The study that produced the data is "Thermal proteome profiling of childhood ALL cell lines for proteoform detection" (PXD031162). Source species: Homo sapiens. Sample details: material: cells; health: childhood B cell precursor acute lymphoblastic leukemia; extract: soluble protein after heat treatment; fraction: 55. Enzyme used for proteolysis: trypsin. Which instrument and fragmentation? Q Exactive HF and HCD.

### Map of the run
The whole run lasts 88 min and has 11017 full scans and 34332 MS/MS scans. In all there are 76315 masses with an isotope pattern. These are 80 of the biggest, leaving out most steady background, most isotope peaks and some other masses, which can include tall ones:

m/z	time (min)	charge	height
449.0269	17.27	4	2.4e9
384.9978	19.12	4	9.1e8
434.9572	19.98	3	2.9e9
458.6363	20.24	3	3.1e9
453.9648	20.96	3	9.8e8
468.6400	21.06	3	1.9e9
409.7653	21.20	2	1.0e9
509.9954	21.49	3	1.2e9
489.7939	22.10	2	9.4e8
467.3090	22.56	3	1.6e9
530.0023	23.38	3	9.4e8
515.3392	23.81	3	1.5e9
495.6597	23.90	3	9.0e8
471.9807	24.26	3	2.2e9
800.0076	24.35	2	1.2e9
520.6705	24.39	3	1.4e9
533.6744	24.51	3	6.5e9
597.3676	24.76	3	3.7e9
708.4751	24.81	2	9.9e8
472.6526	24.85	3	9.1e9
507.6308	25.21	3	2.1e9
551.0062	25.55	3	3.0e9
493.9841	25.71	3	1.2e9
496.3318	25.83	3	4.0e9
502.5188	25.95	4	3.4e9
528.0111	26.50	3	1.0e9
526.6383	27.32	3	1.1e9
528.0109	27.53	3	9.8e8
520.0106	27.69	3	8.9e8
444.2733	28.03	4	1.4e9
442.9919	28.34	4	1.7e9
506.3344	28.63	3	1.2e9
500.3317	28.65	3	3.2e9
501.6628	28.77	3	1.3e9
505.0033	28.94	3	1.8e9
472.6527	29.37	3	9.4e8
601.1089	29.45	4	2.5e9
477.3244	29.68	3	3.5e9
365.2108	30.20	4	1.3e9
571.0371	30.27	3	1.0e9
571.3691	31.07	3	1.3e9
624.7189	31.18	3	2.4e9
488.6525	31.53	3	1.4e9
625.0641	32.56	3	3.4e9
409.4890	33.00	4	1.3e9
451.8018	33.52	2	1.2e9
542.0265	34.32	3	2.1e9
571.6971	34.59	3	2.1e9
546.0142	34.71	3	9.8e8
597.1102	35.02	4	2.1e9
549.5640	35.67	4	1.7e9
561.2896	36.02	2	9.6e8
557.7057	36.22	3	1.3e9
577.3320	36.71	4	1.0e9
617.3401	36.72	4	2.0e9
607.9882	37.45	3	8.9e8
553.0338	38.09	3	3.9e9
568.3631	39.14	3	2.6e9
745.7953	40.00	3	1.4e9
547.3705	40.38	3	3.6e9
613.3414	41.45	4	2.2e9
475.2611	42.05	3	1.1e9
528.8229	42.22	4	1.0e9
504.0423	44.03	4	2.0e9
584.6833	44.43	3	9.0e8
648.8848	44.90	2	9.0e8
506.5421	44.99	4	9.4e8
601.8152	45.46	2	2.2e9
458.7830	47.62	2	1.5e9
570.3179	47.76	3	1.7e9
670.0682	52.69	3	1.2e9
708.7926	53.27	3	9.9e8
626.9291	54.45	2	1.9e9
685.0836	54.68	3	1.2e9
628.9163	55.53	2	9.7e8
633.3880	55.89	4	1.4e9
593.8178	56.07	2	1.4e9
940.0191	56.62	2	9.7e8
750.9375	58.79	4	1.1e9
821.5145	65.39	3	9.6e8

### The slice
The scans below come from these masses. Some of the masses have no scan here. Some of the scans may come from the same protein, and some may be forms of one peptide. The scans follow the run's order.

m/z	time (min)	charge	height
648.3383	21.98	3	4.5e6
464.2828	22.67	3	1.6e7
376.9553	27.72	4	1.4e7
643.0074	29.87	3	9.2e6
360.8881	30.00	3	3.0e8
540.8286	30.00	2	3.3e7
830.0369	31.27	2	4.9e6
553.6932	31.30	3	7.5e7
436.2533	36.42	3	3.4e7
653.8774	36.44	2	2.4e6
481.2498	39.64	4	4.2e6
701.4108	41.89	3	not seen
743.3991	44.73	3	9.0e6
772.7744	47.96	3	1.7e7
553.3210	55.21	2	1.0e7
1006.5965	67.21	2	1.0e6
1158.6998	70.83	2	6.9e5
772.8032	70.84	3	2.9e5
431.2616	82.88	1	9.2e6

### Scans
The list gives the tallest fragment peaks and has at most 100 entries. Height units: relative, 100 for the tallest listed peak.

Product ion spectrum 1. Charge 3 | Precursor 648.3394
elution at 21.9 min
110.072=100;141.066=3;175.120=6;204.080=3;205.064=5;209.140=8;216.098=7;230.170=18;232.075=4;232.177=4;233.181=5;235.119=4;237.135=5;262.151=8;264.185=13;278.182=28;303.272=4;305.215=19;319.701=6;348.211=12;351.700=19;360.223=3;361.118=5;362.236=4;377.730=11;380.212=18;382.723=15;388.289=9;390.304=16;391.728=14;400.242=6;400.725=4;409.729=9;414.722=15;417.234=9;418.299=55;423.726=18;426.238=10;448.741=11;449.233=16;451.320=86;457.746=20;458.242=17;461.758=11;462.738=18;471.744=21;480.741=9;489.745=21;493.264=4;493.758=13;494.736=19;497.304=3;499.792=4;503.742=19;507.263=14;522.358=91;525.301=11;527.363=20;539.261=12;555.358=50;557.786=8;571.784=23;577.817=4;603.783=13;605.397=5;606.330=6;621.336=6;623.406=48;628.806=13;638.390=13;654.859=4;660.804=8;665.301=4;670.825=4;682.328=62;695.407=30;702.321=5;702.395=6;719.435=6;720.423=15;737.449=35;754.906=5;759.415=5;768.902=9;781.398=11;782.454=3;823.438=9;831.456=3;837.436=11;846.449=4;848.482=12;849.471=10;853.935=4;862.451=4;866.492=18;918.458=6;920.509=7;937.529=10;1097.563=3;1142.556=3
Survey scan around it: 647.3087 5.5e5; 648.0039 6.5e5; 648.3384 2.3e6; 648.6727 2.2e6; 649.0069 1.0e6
Best candidate: (tmtpro)-IHM(ox)GSC(cam)AENTAK(tmtpro)
Match probability: 99%
Identified fragments: imm H (110.072) | internal-C(cam)A-28 (204.080) | internal-M(ox)G (205.064) | internal-NT (216.098) | internal-C(cam)A (232.075) | b2^2 (278.182) | whole tag (305.215) | b3^2 (351.700) | y4-18^2 (360.223) | internal-C(cam)AE (361.118) | b4^2 (380.212) | a1 (390.304) | b5-18^2 (414.722) | b1 (418.299) | b5^2 (423.726) | y1 (451.320) | b6-18^2 (494.736) | b6^2 (503.742) | y2 (522.358) | a2 (527.363) | b7^2 (539.261) | b2 (555.358) | b8^2 (603.783) | y3-18 (605.397) | y3 (623.406) | b9^2 (660.804) | b10-18^2 (702.321) | b3 (702.395) | y4-18 (719.435) | y4-17 (720.423) | y4 (737.449) | b4 (759.415) | b5-64 (782.454) | b5 (846.449) | y5-18 (848.482) | y5-17 (849.471) | y5 (866.492) | y6-17 (920.509) | y6 (937.529) | y7 (1097.563) | b8-64 (1142.556)

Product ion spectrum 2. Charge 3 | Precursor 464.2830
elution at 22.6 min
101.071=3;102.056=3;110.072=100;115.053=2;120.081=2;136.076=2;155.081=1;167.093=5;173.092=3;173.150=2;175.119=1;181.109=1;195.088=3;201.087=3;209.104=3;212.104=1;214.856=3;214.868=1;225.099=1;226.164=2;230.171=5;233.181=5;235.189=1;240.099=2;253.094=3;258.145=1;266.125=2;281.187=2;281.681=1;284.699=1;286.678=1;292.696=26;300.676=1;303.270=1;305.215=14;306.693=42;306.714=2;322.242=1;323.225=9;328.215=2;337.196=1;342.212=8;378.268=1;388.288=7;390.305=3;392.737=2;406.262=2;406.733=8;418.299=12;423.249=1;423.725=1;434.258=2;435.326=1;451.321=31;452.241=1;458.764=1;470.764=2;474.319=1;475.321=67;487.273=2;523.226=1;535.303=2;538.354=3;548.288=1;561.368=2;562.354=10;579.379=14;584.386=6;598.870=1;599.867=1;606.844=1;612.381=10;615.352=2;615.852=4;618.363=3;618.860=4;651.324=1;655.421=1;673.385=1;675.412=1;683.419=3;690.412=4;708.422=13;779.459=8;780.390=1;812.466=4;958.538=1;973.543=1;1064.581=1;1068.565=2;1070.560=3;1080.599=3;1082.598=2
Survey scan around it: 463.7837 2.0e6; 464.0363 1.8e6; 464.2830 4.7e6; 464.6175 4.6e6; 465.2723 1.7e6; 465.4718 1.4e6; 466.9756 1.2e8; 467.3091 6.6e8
Best candidate: (tmtpro)-LGHAEQK(tmtpro)
Match probability: 99%
Identified fragments: imm Q (101.071) | imm E (102.056) | imm H (110.072) | internal-GH-28 (167.093) | internal-AE-28 (173.092) | internal-HA-28 (181.109) | internal-GH (195.088) | internal-AE (201.087) | internal-HA (209.104) | y1^2 (226.164) | internal-GHA (266.125) | y2-17^2 (281.681) | whole tag (305.215) | b3^2 (306.693) | b4^2 (342.212) | a1 (390.305) | b5^2 (406.733) | b1 (418.299) | y1 (451.321) | y5^2 (458.764) | b6^2 (470.764) | b2 (475.321) | y6^2 (487.273) | y2-18 (561.368) | y2-17 (562.354) | y2 (579.379) | a3 (584.386) | b3 (612.381) | a4 (655.421) | b4 (683.419) | y3-18 (690.412) | y3 (708.422) | y4 (779.459) | b5 (812.466) | y6 (973.543)

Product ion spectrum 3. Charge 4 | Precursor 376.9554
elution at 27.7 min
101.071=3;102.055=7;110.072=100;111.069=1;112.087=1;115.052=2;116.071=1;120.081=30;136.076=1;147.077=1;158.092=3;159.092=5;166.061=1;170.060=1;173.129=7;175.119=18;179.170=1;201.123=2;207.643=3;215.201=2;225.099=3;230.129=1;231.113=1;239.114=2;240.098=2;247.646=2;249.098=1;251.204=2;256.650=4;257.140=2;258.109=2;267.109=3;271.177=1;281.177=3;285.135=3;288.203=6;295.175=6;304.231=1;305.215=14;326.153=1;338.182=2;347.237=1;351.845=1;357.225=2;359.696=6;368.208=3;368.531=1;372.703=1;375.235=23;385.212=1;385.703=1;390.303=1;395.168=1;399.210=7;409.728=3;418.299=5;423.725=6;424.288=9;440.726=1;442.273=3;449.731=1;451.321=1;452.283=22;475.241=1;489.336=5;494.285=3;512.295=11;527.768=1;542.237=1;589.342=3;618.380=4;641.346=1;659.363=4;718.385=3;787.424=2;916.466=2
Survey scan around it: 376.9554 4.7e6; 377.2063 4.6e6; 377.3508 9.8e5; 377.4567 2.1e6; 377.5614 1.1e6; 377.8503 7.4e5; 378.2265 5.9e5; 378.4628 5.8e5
Best candidate: (tmtpro)-FHEQFHSLR
Match probability: 99%
Identified fragments: imm Q (101.071) | imm E (102.055) | imm H (110.072) | imm R-17 (112.087) | imm F (120.081) | y1-17 (158.092) | internal-SL-28 (173.129) | y1 (175.119) | internal-SL (201.123) | internal-HS (225.099) | internal-HE-28 (239.114) | internal-EQ-18 (240.098) | y4-18^2 (247.646) | internal-HE-18 (249.098) | y4^2 (256.650) | internal-FH-28 (257.140) | internal-EQ (258.109) | internal-HE (267.109) | y2-17 (271.177) | internal-FH (285.135) | y2 (288.203) | b2^2 (295.175) | whole tag (305.215) | internal-HSL (338.182) | y8^3 (351.845) | y3-18 (357.225) | b3^2 (359.696) | y3 (375.235) | y6-18^2 (385.212) | y6-17^2 (385.703) | internal-HEQ (395.168) | b4^2 (423.725) | a1 (424.288) | y7-18^2 (449.731) | b1 (452.283) | y4-18 (494.285) | y4 (512.295) | internal-HEQF (542.237) | b2 (589.342) | y5-18 (641.346) | y5 (659.363) | b3 (718.385) | y6 (787.424) | y7 (916.466)

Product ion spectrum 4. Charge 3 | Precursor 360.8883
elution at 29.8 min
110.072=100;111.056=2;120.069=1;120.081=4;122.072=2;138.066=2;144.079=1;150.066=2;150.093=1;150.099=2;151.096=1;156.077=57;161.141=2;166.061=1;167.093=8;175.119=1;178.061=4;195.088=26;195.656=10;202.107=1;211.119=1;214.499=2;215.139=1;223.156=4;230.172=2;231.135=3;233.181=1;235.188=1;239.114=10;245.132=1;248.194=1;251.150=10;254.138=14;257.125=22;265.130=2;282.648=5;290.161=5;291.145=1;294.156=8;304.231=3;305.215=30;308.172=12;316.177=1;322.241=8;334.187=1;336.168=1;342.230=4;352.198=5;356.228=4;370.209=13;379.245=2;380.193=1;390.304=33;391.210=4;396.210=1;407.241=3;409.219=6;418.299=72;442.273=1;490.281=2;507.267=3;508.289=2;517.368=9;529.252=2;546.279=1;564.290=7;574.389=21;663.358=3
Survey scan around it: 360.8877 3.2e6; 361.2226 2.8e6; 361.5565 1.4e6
Best candidate: (tmtpro)-IVGHLTH
Match probability: 98%
Identified fragments: imm H (110.072) | y1-18 (138.066) | y1 (156.077) | internal-GH-28 (167.093) | internal-GH (195.088) | internal-LT (215.139) | internal-HL-28 (223.156) | y2-18 (239.114) | y4-18^2 (245.132) | internal-HL (251.150) | y4^2 (254.138) | y2 (257.125) | y5^2 (282.648) | internal-VGH (294.156) | whole tag (305.215) | internal-GHL (308.172) | y3-18 (352.198) | b4^2 (356.228) | y3 (370.209) | a1 (390.304) | internal-VGHL (407.241) | internal-GHLT (409.219) | b1 (418.299) | y4 (507.267) | b2 (517.368) | y5-18 (546.279) | y5 (564.290) | b3 (574.389) | y6 (663.358)

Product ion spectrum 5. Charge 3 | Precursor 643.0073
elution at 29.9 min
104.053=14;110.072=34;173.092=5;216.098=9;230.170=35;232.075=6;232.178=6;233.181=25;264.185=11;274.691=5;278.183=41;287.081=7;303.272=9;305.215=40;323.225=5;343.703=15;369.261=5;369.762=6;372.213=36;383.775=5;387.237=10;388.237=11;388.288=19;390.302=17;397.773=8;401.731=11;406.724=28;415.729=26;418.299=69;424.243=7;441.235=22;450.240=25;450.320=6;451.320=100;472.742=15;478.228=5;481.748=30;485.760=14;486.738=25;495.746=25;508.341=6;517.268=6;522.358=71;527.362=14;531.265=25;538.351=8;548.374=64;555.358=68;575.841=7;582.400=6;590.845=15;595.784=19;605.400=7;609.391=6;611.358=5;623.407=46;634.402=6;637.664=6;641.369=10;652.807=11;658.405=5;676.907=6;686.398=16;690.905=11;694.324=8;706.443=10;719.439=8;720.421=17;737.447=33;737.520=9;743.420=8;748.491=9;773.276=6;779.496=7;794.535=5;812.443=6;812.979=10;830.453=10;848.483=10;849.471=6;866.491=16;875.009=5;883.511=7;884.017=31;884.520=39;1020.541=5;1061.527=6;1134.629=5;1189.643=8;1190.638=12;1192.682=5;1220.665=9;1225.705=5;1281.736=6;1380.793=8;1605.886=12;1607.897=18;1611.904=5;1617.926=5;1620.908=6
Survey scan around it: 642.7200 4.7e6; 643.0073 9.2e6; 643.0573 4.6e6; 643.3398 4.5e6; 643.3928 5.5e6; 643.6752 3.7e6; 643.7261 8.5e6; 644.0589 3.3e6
Relative to scan 1, the neutral mass is about 16.00 Da lighter. Shared peaks include scan 1's b1, b2, b2^2, y1, y2, y3, y4 and y5. Shifted by that mass, divided by the ion's charge: that scan's b3 to 686.398, b3^2 to 343.703, b4 to 743.420, b4^2 to 372.213, b5 to 830.453.
Best candidate: (tmtpro)-IHMGSC(cam)AENTAK(tmtpro)
Match probability: 99%
Identified fragments: imm M (104.053) | imm H (110.072) | internal-TA (173.092) | internal-NT (216.098) | internal-C(cam)A (232.075) | b2^2 (278.183) | whole tag (305.215) | b3^2 (343.703) | b4^2 (372.213) | a1 (390.302) | b5-18^2 (406.724) | b5^2 (415.729) | b1 (418.299) | y1 (451.320) | b6-18^2 (486.738) | b6^2 (495.746) | y2 (522.358) | a2 (527.362) | b7^2 (531.265) | b2 (555.358) | b8^2 (595.784) | y3-18 (605.400) | y3 (623.407) | b9^2 (652.807) | a3 (658.405) | b3 (686.398) | b10-18^2 (694.324) | y4-18 (719.439) | y4-17 (720.421) | y4 (737.447) | b4 (743.420) | b5-18 (812.443) | b5 (830.453) | y5-18 (848.483) | y5-17 (849.471) | y5 (866.491) | b7 (1061.527)

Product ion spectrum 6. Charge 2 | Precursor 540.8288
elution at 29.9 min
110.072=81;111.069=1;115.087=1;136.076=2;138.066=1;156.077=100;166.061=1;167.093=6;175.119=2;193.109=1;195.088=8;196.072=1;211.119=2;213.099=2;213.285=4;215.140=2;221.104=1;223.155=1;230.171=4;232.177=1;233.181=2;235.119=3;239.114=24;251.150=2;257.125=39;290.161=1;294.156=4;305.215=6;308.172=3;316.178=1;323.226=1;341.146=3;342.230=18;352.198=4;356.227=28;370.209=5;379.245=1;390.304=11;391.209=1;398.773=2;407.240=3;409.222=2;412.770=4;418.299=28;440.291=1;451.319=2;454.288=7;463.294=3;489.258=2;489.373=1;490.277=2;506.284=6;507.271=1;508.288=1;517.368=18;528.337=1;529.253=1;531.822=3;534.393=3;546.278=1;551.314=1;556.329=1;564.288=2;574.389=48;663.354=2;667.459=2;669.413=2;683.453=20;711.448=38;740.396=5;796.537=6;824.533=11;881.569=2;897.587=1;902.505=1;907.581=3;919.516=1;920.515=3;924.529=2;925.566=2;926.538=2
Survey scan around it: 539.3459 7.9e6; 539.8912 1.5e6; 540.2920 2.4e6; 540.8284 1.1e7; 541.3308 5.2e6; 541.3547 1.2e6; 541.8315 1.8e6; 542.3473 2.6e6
Same neutral mass as scan 4, at another charge and at about the same time. Shared peaks include scan 4's b3, b4^2, y1, y2, y3, y4, y5 and y6.
Best candidate: (tmtpro)-IVGHLTH
Match probability: 98%
Identified fragments: imm H (110.072) | y1-18 (138.066) | y1 (156.077) | internal-GH-28 (167.093) | internal-GH (195.088) | internal-LT (215.140) | internal-HL-28 (223.155) | y2-18 (239.114) | internal-HL (251.150) | y2 (257.125) | internal-VGH (294.156) | whole tag (305.215) | internal-GHL (308.172) | y3-18 (352.198) | b4^2 (356.227) | y3 (370.209) | a1 (390.304) | internal-VGHL (407.240) | internal-GHLT (409.222) | b5^2 (412.770) | b1 (418.299) | b6-18^2 (454.288) | b6^2 (463.294) | y4-18 (489.258) | a2 (489.373) | y4 (507.271) | b2 (517.368) | precursor-18^2 (531.822) | y5-18 (546.278) | y5 (564.288) | b3 (574.389) | y6 (663.354) | a4 (683.453) | b4 (711.448) | a5 (796.537) | b5 (824.533)

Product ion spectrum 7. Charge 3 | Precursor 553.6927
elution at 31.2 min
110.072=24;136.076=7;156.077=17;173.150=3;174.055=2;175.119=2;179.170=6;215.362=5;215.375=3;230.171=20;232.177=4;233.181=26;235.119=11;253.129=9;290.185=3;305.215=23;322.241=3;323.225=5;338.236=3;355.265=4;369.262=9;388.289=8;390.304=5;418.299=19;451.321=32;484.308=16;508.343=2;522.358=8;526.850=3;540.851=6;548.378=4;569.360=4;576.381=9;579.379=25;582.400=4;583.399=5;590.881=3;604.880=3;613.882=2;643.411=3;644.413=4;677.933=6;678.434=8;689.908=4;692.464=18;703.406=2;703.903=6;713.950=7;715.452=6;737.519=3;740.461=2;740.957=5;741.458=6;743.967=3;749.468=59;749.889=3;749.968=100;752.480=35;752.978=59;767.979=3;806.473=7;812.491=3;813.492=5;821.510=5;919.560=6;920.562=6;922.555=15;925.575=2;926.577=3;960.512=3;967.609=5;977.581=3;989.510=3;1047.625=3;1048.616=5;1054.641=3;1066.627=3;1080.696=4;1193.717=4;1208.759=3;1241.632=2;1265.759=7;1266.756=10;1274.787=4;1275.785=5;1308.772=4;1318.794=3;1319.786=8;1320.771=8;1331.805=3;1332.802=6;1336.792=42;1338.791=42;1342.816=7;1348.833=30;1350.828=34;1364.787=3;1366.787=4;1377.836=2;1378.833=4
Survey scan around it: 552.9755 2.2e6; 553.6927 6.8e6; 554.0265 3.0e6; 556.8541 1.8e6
Best candidate: (tmtpro)-K(tmtpro)TELGAK(tmtpro)
Match probability: 99%
Identified fragments: whole tag (305.215) | b1^2 (369.262) | y1 (451.321) | b3^2 (484.308) | y2 (522.358) | b4^2 (540.851) | b5^2 (569.360) | y3 (579.379) | b6^2 (604.880) | y4 (692.464) | b1 (737.519) | y5 (821.510) | y6 (922.555) | b3 (967.609) | b4 (1080.696) | b6 (1208.759)

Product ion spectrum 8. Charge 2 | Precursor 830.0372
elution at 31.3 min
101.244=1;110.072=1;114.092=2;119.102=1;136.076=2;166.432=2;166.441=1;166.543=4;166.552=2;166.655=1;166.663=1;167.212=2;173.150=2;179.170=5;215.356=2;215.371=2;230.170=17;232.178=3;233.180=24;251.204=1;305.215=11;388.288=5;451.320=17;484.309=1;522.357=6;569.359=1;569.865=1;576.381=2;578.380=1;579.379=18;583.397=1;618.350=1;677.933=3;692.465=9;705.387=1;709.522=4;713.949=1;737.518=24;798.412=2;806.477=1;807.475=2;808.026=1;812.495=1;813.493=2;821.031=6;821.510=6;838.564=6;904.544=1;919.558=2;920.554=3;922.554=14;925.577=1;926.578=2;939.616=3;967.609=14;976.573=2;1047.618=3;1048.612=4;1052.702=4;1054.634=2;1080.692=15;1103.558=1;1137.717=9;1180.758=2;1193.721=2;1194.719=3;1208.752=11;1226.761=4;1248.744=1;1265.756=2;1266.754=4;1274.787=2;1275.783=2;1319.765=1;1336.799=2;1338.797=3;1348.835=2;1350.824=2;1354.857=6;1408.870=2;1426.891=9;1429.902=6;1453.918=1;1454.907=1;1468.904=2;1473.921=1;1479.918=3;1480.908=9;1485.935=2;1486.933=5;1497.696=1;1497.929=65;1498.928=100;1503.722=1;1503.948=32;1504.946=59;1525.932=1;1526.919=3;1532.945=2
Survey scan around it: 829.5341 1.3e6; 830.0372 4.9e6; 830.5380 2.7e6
The same neutral mass as scan 7, in a different charge state and at about the same time. Recurring here: that scan's b5^2, b6, y1, y2, y3, y4, y5 and y6.
Best candidate: (tmtpro)-K(tmtpro)TELGAK(tmtpro)
Match probability: 99%
Identified fragments: whole tag (305.215) | y1 (451.320) | y2 (522.357) | b5^2 (569.359) | b5^2 13C (569.865) | y3 (579.379) | y4 (692.465) | a1 (709.522) | b1 (737.518) | precursor-18^2 (821.031) | y5 (821.510) | b2 (838.564) | y6-18 (904.544) | y6 (922.554) | a3 (939.616) | b3 (967.609) | a4 (1052.702) | b4 (1080.692) | b5 (1137.717) | a6 (1180.758) | b6 (1208.752)

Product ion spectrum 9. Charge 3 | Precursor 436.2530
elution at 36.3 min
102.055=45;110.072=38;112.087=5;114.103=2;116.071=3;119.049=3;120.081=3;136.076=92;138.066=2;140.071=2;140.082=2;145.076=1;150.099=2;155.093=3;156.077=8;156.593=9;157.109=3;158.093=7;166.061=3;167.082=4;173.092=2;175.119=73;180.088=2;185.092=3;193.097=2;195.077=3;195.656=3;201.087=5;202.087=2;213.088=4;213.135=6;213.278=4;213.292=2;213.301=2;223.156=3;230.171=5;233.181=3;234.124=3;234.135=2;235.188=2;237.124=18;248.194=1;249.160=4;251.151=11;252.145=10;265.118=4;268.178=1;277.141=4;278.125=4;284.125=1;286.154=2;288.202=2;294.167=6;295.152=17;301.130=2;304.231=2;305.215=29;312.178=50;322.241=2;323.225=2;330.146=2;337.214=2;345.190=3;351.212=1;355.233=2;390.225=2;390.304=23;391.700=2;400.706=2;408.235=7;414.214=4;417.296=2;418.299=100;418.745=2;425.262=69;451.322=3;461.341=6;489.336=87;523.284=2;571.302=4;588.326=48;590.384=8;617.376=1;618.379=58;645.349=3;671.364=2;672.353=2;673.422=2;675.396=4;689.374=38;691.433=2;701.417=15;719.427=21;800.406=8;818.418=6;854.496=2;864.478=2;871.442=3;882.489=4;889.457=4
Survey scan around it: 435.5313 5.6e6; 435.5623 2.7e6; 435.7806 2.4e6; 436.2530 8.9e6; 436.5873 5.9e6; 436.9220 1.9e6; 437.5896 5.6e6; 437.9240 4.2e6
Best candidate: (tmtpro)-LAETYLHR
Match probability: 99%
Identified fragments: imm E (102.055) | imm H (110.072) | imm R-17 (112.087) | imm Y (136.076) | y2^2 (156.593) | y1-18 (157.109) | y1-17 (158.093) | internal-AE-28 (173.092) | y1 (175.119) | internal-AE (201.087) | y3^2 (213.135) | internal-LH-28 (223.156) | internal-TY-28 (237.124) | internal-LH (251.151) | internal-TY (265.118) | y4-17^2 (286.154) | y2-18 (294.167) | y2-17 (295.152) | whole tag (305.215) | y2 (312.178) | y5^2 (345.190) | a1 (390.304) | y6-18^2 (400.706) | y3-17 (408.235) | internal-YLH (414.214) | b1 (418.299) | y3 (425.262) | a2 (461.341) | b2 (489.336) | y4-17 (571.302) | y4 (588.326) | a3 (590.384) | b3 (618.379) | y5-18 (671.364) | y5-17 (672.353) | y5 (689.374) | a4 (691.433) | b4-18 (701.417) | b4 (719.427) | y6-18 (800.406) | y6 (818.418) | a5 (854.496) | b5-18 (864.478) | y7-18 (871.442) | b5 (882.489) | y7 (889.457)

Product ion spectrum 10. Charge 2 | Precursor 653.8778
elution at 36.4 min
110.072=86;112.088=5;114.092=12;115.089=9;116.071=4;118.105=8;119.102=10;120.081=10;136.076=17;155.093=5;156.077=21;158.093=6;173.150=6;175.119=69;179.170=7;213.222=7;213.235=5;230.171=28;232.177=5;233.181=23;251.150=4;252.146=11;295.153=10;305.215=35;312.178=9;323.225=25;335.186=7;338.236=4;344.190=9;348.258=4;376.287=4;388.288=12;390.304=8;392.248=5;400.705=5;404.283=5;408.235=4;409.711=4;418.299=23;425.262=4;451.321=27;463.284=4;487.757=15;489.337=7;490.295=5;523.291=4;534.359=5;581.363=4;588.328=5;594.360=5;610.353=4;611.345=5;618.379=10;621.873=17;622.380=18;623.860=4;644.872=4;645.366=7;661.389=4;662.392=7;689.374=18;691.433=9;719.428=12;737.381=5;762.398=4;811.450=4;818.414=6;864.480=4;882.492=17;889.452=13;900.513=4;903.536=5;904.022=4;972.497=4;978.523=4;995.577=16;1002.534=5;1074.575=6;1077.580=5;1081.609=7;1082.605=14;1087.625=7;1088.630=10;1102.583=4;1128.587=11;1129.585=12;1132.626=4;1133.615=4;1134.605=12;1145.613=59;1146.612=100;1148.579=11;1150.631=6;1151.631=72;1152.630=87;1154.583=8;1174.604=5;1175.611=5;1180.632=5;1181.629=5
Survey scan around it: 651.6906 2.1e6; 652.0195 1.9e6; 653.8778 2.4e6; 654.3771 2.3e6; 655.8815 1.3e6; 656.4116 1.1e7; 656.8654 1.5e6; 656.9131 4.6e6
The same neutral mass as scan 9, at another charge and at about the same time. Recurring here: scan 9's b5, y1, y2, y3, y4, y5, y6 and y7.
Best candidate: (tmtpro)-LAETYLHR
Match probability: 99%
Identified fragments: imm H (110.072) | imm R-17 (112.088) | imm Y (136.076) | y1-17 (158.093) | y1 (175.119) | y2-17 (295.153) | whole tag (305.215) | y2 (312.178) | a1 (390.304) | y6-18^2 (400.705) | y3-17 (408.235) | y6^2 (409.711) | b1 (418.299) | y3 (425.262) | b2 (489.337) | y4 (588.328) | b3 (618.379) | precursor-18^2 (644.872) | precursor-17^2 (645.366) | y5 (689.374) | a4 (691.433) | b4 (719.428) | y6 (818.414) | b5-18 (864.480) | b5 (882.492) | y7 (889.452) | b6 (995.577) | b7 (1132.626)

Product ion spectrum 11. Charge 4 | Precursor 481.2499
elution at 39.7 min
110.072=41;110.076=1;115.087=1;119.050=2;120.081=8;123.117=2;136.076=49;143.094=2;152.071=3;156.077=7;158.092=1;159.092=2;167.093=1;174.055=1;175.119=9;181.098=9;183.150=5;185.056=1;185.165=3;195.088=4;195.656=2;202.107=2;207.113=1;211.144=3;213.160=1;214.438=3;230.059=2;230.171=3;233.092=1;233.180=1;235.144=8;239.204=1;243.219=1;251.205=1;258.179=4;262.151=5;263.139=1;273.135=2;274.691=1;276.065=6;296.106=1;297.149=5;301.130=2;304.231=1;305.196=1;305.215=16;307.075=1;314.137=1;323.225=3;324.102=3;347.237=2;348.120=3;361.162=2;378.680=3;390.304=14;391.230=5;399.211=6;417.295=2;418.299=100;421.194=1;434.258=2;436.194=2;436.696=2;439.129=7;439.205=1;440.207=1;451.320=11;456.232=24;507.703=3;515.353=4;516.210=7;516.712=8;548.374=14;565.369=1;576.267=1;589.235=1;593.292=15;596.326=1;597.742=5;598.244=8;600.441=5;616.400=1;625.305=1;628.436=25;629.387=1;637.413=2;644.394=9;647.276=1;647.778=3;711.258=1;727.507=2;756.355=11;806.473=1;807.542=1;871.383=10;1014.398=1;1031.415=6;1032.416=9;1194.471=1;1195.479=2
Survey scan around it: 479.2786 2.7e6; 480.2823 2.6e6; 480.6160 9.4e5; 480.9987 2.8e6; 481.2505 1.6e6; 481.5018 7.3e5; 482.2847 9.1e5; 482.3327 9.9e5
Best candidate: (tmtpro)-LPLVYC(cam)DYHGHSR picked at isotope +1
Match probability: 99%
Identified fragments: imm H (110.072) | imm Y (136.076) | y1-17 (158.092) | internal-HG-28 (167.093) | y1 (175.119) | internal-PL-28 (183.150) | internal-LV-28 (185.165) | internal-HG (195.088) | internal-PL (211.144) | internal-LV (213.160) | internal-VY-28 (235.144) | y2 (262.151) | internal-VY (263.139) | internal-YH-28 (273.135) | internal-C(cam)D (276.065) | internal-YC(cam)-28 (296.106) | y5^2 (297.149) | internal-YH (301.130) | whole tag (305.215) | internal-YC(cam) (324.102) | y6^2 (378.680) | a1 (390.304) | y3 (399.211) | b1 (418.299) | y7^2 (436.194) | y7^2 13C (436.696) | internal-YC(cam)D (439.129) | y4-17 (439.205) | y4 (456.232) | b2 (515.353) | y8^2 (516.210) | y8^2 13C (516.712) | y5-17 (576.267) | y9-17^2 (589.235) | y5 (593.292) | y9^2 (597.742) | y9^2 13C (598.244) | a3 (600.441) | b3 (628.436) | y10^2 (647.276) | y10^2 13C (647.778) | b4 (727.507) | y6 (756.355) | y7 (871.383) | y8 (1031.415) | y8 13C (1032.416) | y9 (1194.471) | y9 13C (1195.479)

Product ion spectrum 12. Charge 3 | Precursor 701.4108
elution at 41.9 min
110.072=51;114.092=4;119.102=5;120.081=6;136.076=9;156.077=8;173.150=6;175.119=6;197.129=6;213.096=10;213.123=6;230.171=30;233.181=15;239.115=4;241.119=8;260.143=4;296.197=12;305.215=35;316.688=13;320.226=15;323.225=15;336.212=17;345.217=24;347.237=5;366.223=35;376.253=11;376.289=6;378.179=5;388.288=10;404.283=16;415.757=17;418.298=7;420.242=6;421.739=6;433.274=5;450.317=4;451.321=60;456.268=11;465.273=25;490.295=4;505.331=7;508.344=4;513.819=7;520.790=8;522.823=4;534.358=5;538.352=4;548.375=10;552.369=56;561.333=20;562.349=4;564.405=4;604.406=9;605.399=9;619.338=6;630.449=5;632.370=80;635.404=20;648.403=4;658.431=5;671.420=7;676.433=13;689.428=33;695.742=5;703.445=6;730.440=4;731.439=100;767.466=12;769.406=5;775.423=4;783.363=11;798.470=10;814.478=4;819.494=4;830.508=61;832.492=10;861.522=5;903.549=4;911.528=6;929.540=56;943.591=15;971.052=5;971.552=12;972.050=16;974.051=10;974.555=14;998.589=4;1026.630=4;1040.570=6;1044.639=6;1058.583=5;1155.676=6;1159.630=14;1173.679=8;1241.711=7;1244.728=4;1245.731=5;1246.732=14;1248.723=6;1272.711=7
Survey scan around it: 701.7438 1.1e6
Best candidate: (tmtpro)-AGGAAVVITEPE(me)HTK(tmtpro)
Match probability: 90%
Identified fragments: imm H (110.072) | internal-PE(me)-28 (213.123) | internal-HT (239.115) | internal-PE(me) (241.119) | whole tag (305.215) | y3-18^2 (336.212) | y3^2 (345.217) | b1 (376.253) | internal-PE(me)H (378.179) | b2 (433.274) | y1 (451.321) | y5-18^2 (456.268) | y5^2 (465.273) | b3 (490.295) | y6-18^2 (520.790) | y2-18 (534.358) | y2 (552.369) | b4 (561.333) | b5 (632.370) | y3-18 (671.420) | y3 (689.428) | a6 (703.445) | b6 (731.439) | y4-18 (814.478) | b7 (830.508) | y4 (832.492) | y5-18 (911.528) | y5 (929.540) | b8 (943.591) | b9-18 (1026.630) | y6-18 (1040.570) | b9 (1044.639) | y6 (1058.583) | b10-18 (1155.676) | y7 (1159.630) | b10 (1173.679) | y8 (1272.711)

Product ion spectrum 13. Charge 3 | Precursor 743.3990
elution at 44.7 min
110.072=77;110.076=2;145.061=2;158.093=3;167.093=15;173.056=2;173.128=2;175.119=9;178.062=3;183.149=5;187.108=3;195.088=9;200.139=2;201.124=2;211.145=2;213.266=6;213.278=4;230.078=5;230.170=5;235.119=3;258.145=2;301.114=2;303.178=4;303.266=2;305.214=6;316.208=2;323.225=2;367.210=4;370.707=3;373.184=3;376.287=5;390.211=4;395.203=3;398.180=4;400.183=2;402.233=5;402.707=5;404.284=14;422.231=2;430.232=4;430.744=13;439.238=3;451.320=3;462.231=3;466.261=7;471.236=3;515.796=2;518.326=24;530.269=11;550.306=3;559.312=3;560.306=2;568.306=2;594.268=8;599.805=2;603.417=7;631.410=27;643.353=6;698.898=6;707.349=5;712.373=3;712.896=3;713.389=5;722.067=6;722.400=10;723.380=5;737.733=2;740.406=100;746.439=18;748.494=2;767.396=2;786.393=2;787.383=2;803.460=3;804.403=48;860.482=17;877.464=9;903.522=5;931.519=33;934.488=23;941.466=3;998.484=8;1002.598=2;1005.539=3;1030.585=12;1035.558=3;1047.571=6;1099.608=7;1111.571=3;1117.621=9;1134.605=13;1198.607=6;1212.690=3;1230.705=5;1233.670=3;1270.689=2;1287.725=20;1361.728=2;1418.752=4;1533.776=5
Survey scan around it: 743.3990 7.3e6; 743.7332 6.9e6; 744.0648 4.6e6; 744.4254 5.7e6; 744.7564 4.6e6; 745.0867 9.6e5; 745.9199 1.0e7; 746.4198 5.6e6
Best candidate: (tmtpro)-VNIN(deam)GGAVSLGHPIGM(ox)SGAR
Match probability: 99%
Identified fragments: imm H (110.072) | internal-SG (145.061) | y1-17 (158.093) | internal-GH-28 (167.093) | internal-N(deam)G (173.056) | internal-SL-28 (173.128) | y1 (175.119) | internal-PI-28 (183.149) | internal-VS (187.108) | internal-GH (195.088) | internal-SL (201.124) | internal-PI (211.145) | internal-N(deam)GG (230.078) | internal-HP (235.119) | internal-AVS (258.145) | internal-N(deam)GGA (301.114) | y3 (303.178) | whole tag (305.214) | y8-64^2 (370.707) | y4-17 (373.184) | a1 (376.287) | y4 (390.211) | internal-SLGH (395.203) | internal-NIN(deam)G (400.183) | y8^2 (402.707) | b1 (404.284) | y9-64^2 (439.238) | y9-18^2 (462.231) | y9^2 (471.236) | b2 (518.326) | y6-64 (530.269) | y6 (594.268) | y12^2 (599.805) | a3 (603.417) | b3 (631.410) | y7-64 (643.353) | y7 (707.349) | b12^2 (712.896) | precursor-64^3 (722.067) | precursor-64^3 13C (722.400) | y8-64 (740.406) | b4 (746.439) | y8-18 (786.393) | y8-17 (787.383) | b5 (803.460) | y8 (804.403) | b6 (860.482) | y9-64 (877.464) | a7 (903.522) | b7 (931.519) | y10-64 (934.488) | y9 (941.466) | y10 (998.484) | a8 (1002.598) | b8 (1030.585) | y11-64 (1047.571) | b9-18 (1099.608) | y11 (1111.571) | b9 (1117.621) | y12-64 (1134.605) | y12 (1198.607) | b10-18 (1212.690) | b10 (1230.705) | y13-64 (1233.670) | b11-17 (1270.689) | b11 (1287.725) | y15-64 (1361.728) | y16-64 (1418.752) | y17-64 (1533.776)

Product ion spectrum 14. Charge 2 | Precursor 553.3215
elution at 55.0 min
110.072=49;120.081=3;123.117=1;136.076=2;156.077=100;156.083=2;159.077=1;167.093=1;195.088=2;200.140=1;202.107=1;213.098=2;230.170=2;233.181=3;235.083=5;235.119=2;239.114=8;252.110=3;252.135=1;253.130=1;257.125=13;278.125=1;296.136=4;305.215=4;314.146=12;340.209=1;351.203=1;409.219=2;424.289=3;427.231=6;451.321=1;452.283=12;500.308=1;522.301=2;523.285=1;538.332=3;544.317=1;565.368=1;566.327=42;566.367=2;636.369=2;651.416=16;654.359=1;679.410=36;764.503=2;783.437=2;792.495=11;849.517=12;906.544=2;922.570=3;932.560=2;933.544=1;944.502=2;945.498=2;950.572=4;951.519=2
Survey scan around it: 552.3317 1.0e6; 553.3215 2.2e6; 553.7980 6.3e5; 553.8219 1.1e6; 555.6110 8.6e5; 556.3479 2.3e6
Best candidate: (tmtpro)-FNILGTH
Match probability: 99%
Identified fragments: imm H (110.072) | imm F (120.081) | y1 (156.077) | internal-GT (159.077) | y2-18 (239.114) | y2 (257.125) | y3-18 (296.136) | whole tag (305.215) | y3 (314.146) | y4-18 (409.219) | a1 (424.289) | y4 (427.231) | b1 (452.283) | y5-18 (522.301) | a2 (538.332) | precursor-18^2 (544.317) | b2 (566.327) | a3 (651.416) | y6 (654.359) | b3 (679.410) | a4 (764.503) | b4 (792.495) | b5 (849.517) | a6 (922.570) | b6-18 (932.560) | b6-17 (933.544) | b6 (950.572)

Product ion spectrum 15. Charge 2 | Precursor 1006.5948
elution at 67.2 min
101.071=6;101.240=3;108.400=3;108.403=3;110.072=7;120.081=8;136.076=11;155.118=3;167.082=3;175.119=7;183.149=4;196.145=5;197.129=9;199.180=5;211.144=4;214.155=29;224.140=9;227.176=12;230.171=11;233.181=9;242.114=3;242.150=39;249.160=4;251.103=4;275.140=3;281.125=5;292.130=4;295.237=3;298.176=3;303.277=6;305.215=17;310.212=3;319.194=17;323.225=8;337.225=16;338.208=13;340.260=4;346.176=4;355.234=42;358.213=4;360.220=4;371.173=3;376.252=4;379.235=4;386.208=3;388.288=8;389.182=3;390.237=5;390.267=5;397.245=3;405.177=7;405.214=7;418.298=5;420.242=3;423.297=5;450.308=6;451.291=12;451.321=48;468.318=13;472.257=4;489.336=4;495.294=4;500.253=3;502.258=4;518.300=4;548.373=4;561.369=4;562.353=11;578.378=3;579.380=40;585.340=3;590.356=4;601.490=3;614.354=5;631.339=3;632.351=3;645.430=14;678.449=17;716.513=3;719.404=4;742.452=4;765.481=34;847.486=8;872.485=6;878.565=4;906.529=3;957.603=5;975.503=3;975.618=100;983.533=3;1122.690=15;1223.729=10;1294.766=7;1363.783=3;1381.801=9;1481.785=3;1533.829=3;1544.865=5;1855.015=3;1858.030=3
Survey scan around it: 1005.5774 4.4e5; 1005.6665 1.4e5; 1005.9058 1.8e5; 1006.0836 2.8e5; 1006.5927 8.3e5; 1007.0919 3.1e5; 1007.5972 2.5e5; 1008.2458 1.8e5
Best candidate: QILLYSATFPLSVQK(tmtpro)
Match probability: 99%
Identified fragments: a1 (101.071) | imm F (120.081) | imm Y (136.076) | internal-PL-28 (183.149) | internal-IL-28 (199.180) | internal-PL (211.144) | a2 (214.155) | b2-18 (224.140) | internal-IL (227.176) | b2 (242.150) | internal-YS (251.103) | internal-PLS (298.176) | whole tag (305.215) | b3-18 (337.225) | b3-17 (338.208) | internal-ILL (340.260) | internal-TFP (346.176) | b3 (355.234) | internal-FPL (358.213) | internal-LLY (390.237) | internal-PLSV (397.245) | b4-18 (450.308) | b4-17 (451.291) | y1 (451.321) | b4 (468.318) | y2-18 (561.369) | y2-17 (562.353) | y2 (579.380) | b5-17 (614.354) | y3 (678.449) | y4 (765.481) | b8-18 (872.485) | y5 (878.565) | y6-18 (957.603) | y6 (975.618) | y7 (1122.690) | y8 (1223.729) | y9 (1294.766) | y10-18 (1363.783) | y10 (1381.801) | y11 (1544.865)

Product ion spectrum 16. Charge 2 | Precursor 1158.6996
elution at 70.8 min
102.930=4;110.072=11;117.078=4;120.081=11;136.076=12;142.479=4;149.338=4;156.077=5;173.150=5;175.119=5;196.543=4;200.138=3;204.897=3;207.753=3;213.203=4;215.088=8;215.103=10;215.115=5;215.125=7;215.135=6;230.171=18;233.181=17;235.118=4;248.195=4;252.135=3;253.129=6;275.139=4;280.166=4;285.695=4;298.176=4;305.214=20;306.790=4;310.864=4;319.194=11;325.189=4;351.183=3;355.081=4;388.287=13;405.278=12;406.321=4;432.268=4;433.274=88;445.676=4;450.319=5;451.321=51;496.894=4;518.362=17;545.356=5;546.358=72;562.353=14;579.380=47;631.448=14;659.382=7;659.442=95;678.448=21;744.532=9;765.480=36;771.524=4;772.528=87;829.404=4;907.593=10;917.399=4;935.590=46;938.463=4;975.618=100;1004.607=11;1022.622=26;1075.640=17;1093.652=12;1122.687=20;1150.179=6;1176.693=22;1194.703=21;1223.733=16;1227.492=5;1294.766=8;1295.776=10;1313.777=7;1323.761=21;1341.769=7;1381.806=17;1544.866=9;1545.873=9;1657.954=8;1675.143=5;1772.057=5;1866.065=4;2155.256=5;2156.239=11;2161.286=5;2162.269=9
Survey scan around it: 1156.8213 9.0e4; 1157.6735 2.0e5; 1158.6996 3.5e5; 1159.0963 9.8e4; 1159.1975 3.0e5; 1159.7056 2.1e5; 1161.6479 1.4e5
Compared with scan 15, this peptide measures about 304.21 Da heavier. Shared peaks include that scan's y3, y4, y6, y7, y8, y9, y10 and y11. Shifted by that mass: that scan's b2 to 546.358, b3 to 659.442, b4 to 772.528.
Best candidate: (tmtpro)-QILLYSATFPLSVQK(tmtpro)
Match probability: 99%
Identified fragments: imm F (120.081) | imm Y (136.076) | internal-PLS-18 (280.166) | internal-PLS (298.176) | whole tag (305.214) | a1 (405.278) | b1 (433.274) | y1 (451.321) | a2 (518.362) | b2 (546.358) | y2-17 (562.353) | y2 (579.380) | a3 (631.448) | b3 (659.442) | y3 (678.448) | a4 (744.532) | y4 (765.480) | b4 (772.528) | a5 (907.593) | b5 (935.590) | y6 (975.618) | b6-18 (1004.607) | b6 (1022.622) | b7-18 (1075.640) | b7 (1093.652) | y7 (1122.687) | precursor-17^2 (1150.179) | b8-18 (1176.693) | b8 (1194.703) | y8 (1223.733) | y9 (1294.766) | y9 13C (1295.776) | a9 (1313.777) | b9-18 (1323.761) | b9 (1341.769) | y10 (1381.806) | y11 (1544.866) | y11 13C (1545.873) | y12 (1657.954) | b14 (1866.065)

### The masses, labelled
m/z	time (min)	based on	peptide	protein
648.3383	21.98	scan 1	(tmtpro)-IHM(ox)GSC(cam)AENTAK(tmtpro)	ACAT1
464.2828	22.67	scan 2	(tmtpro)-LGHAEQK(tmtpro)	RCC2
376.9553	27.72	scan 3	(tmtpro)-FHEQFHSLR	HIP1R
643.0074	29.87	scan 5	(tmtpro)-IHMGSC(cam)AENTAK(tmtpro)	ACAT1
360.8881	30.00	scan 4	(tmtpro)-IVGHLTH	ACAT1 (or a close relative)
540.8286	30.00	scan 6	(tmtpro)-IVGHLTH	ACAT1 (or a close relative)
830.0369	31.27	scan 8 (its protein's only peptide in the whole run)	(tmtpro)-K(tmtpro)TELGAK(tmtpro)	EIF3A (rests on one peptide)
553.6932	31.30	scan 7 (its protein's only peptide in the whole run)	(tmtpro)-K(tmtpro)TELGAK(tmtpro)	EIF3A (rests on one peptide)
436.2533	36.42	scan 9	(tmtpro)-LAETYLHR	DDX6
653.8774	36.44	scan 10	(tmtpro)-LAETYLHR	DDX6
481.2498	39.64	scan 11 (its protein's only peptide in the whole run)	(tmtpro)-LPLVYC(cam)DYHGHSR picked at isotope +1	AGTPBP1 (rests on one peptide)
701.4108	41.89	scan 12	(tmtpro)-AGGAAVVITEPE(me)HTK(tmtpro)	RCC2
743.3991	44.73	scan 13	(tmtpro)-VNIN(deam)GGAVSLGHPIGM(ox)SGAR	ACAT1
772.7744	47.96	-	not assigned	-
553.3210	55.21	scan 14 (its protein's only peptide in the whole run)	(tmtpro)-FNILGTH	STAT1 (rests on one peptide)
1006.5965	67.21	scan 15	QILLYSATFPLSVQK(tmtpro)	DDX6
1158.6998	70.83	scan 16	(tmtpro)-QILLYSATFPLSVQK(tmtpro)	DDX6
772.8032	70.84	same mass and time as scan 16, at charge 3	(tmtpro)-QILLYSATFPLSVQK(tmtpro)	DDX6
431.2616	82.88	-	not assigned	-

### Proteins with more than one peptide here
- Scans 1, 4, 5, 6 and 13: 3 peptides of Acetyl-CoA acetyltransferase, mitochondrial (ACAT1, P24752). These scans cover residues 191-202 and 374-400 of its 427 residues. 1 of the peptides could also come from a close relative.
- Scans 2 and 12: 2 peptides of Protein RCC2 (RCC2, Q9P258). These scans cover residues 78-92 and 362-368 of its 522 residues.
- Scans 9, 10, 15 and 16: 2 peptides of Probable ATP-dependent RNA helicase DDX6 (DDX6, P26196). These scans cover residues 272-286 and 414-421 of its 483 residues.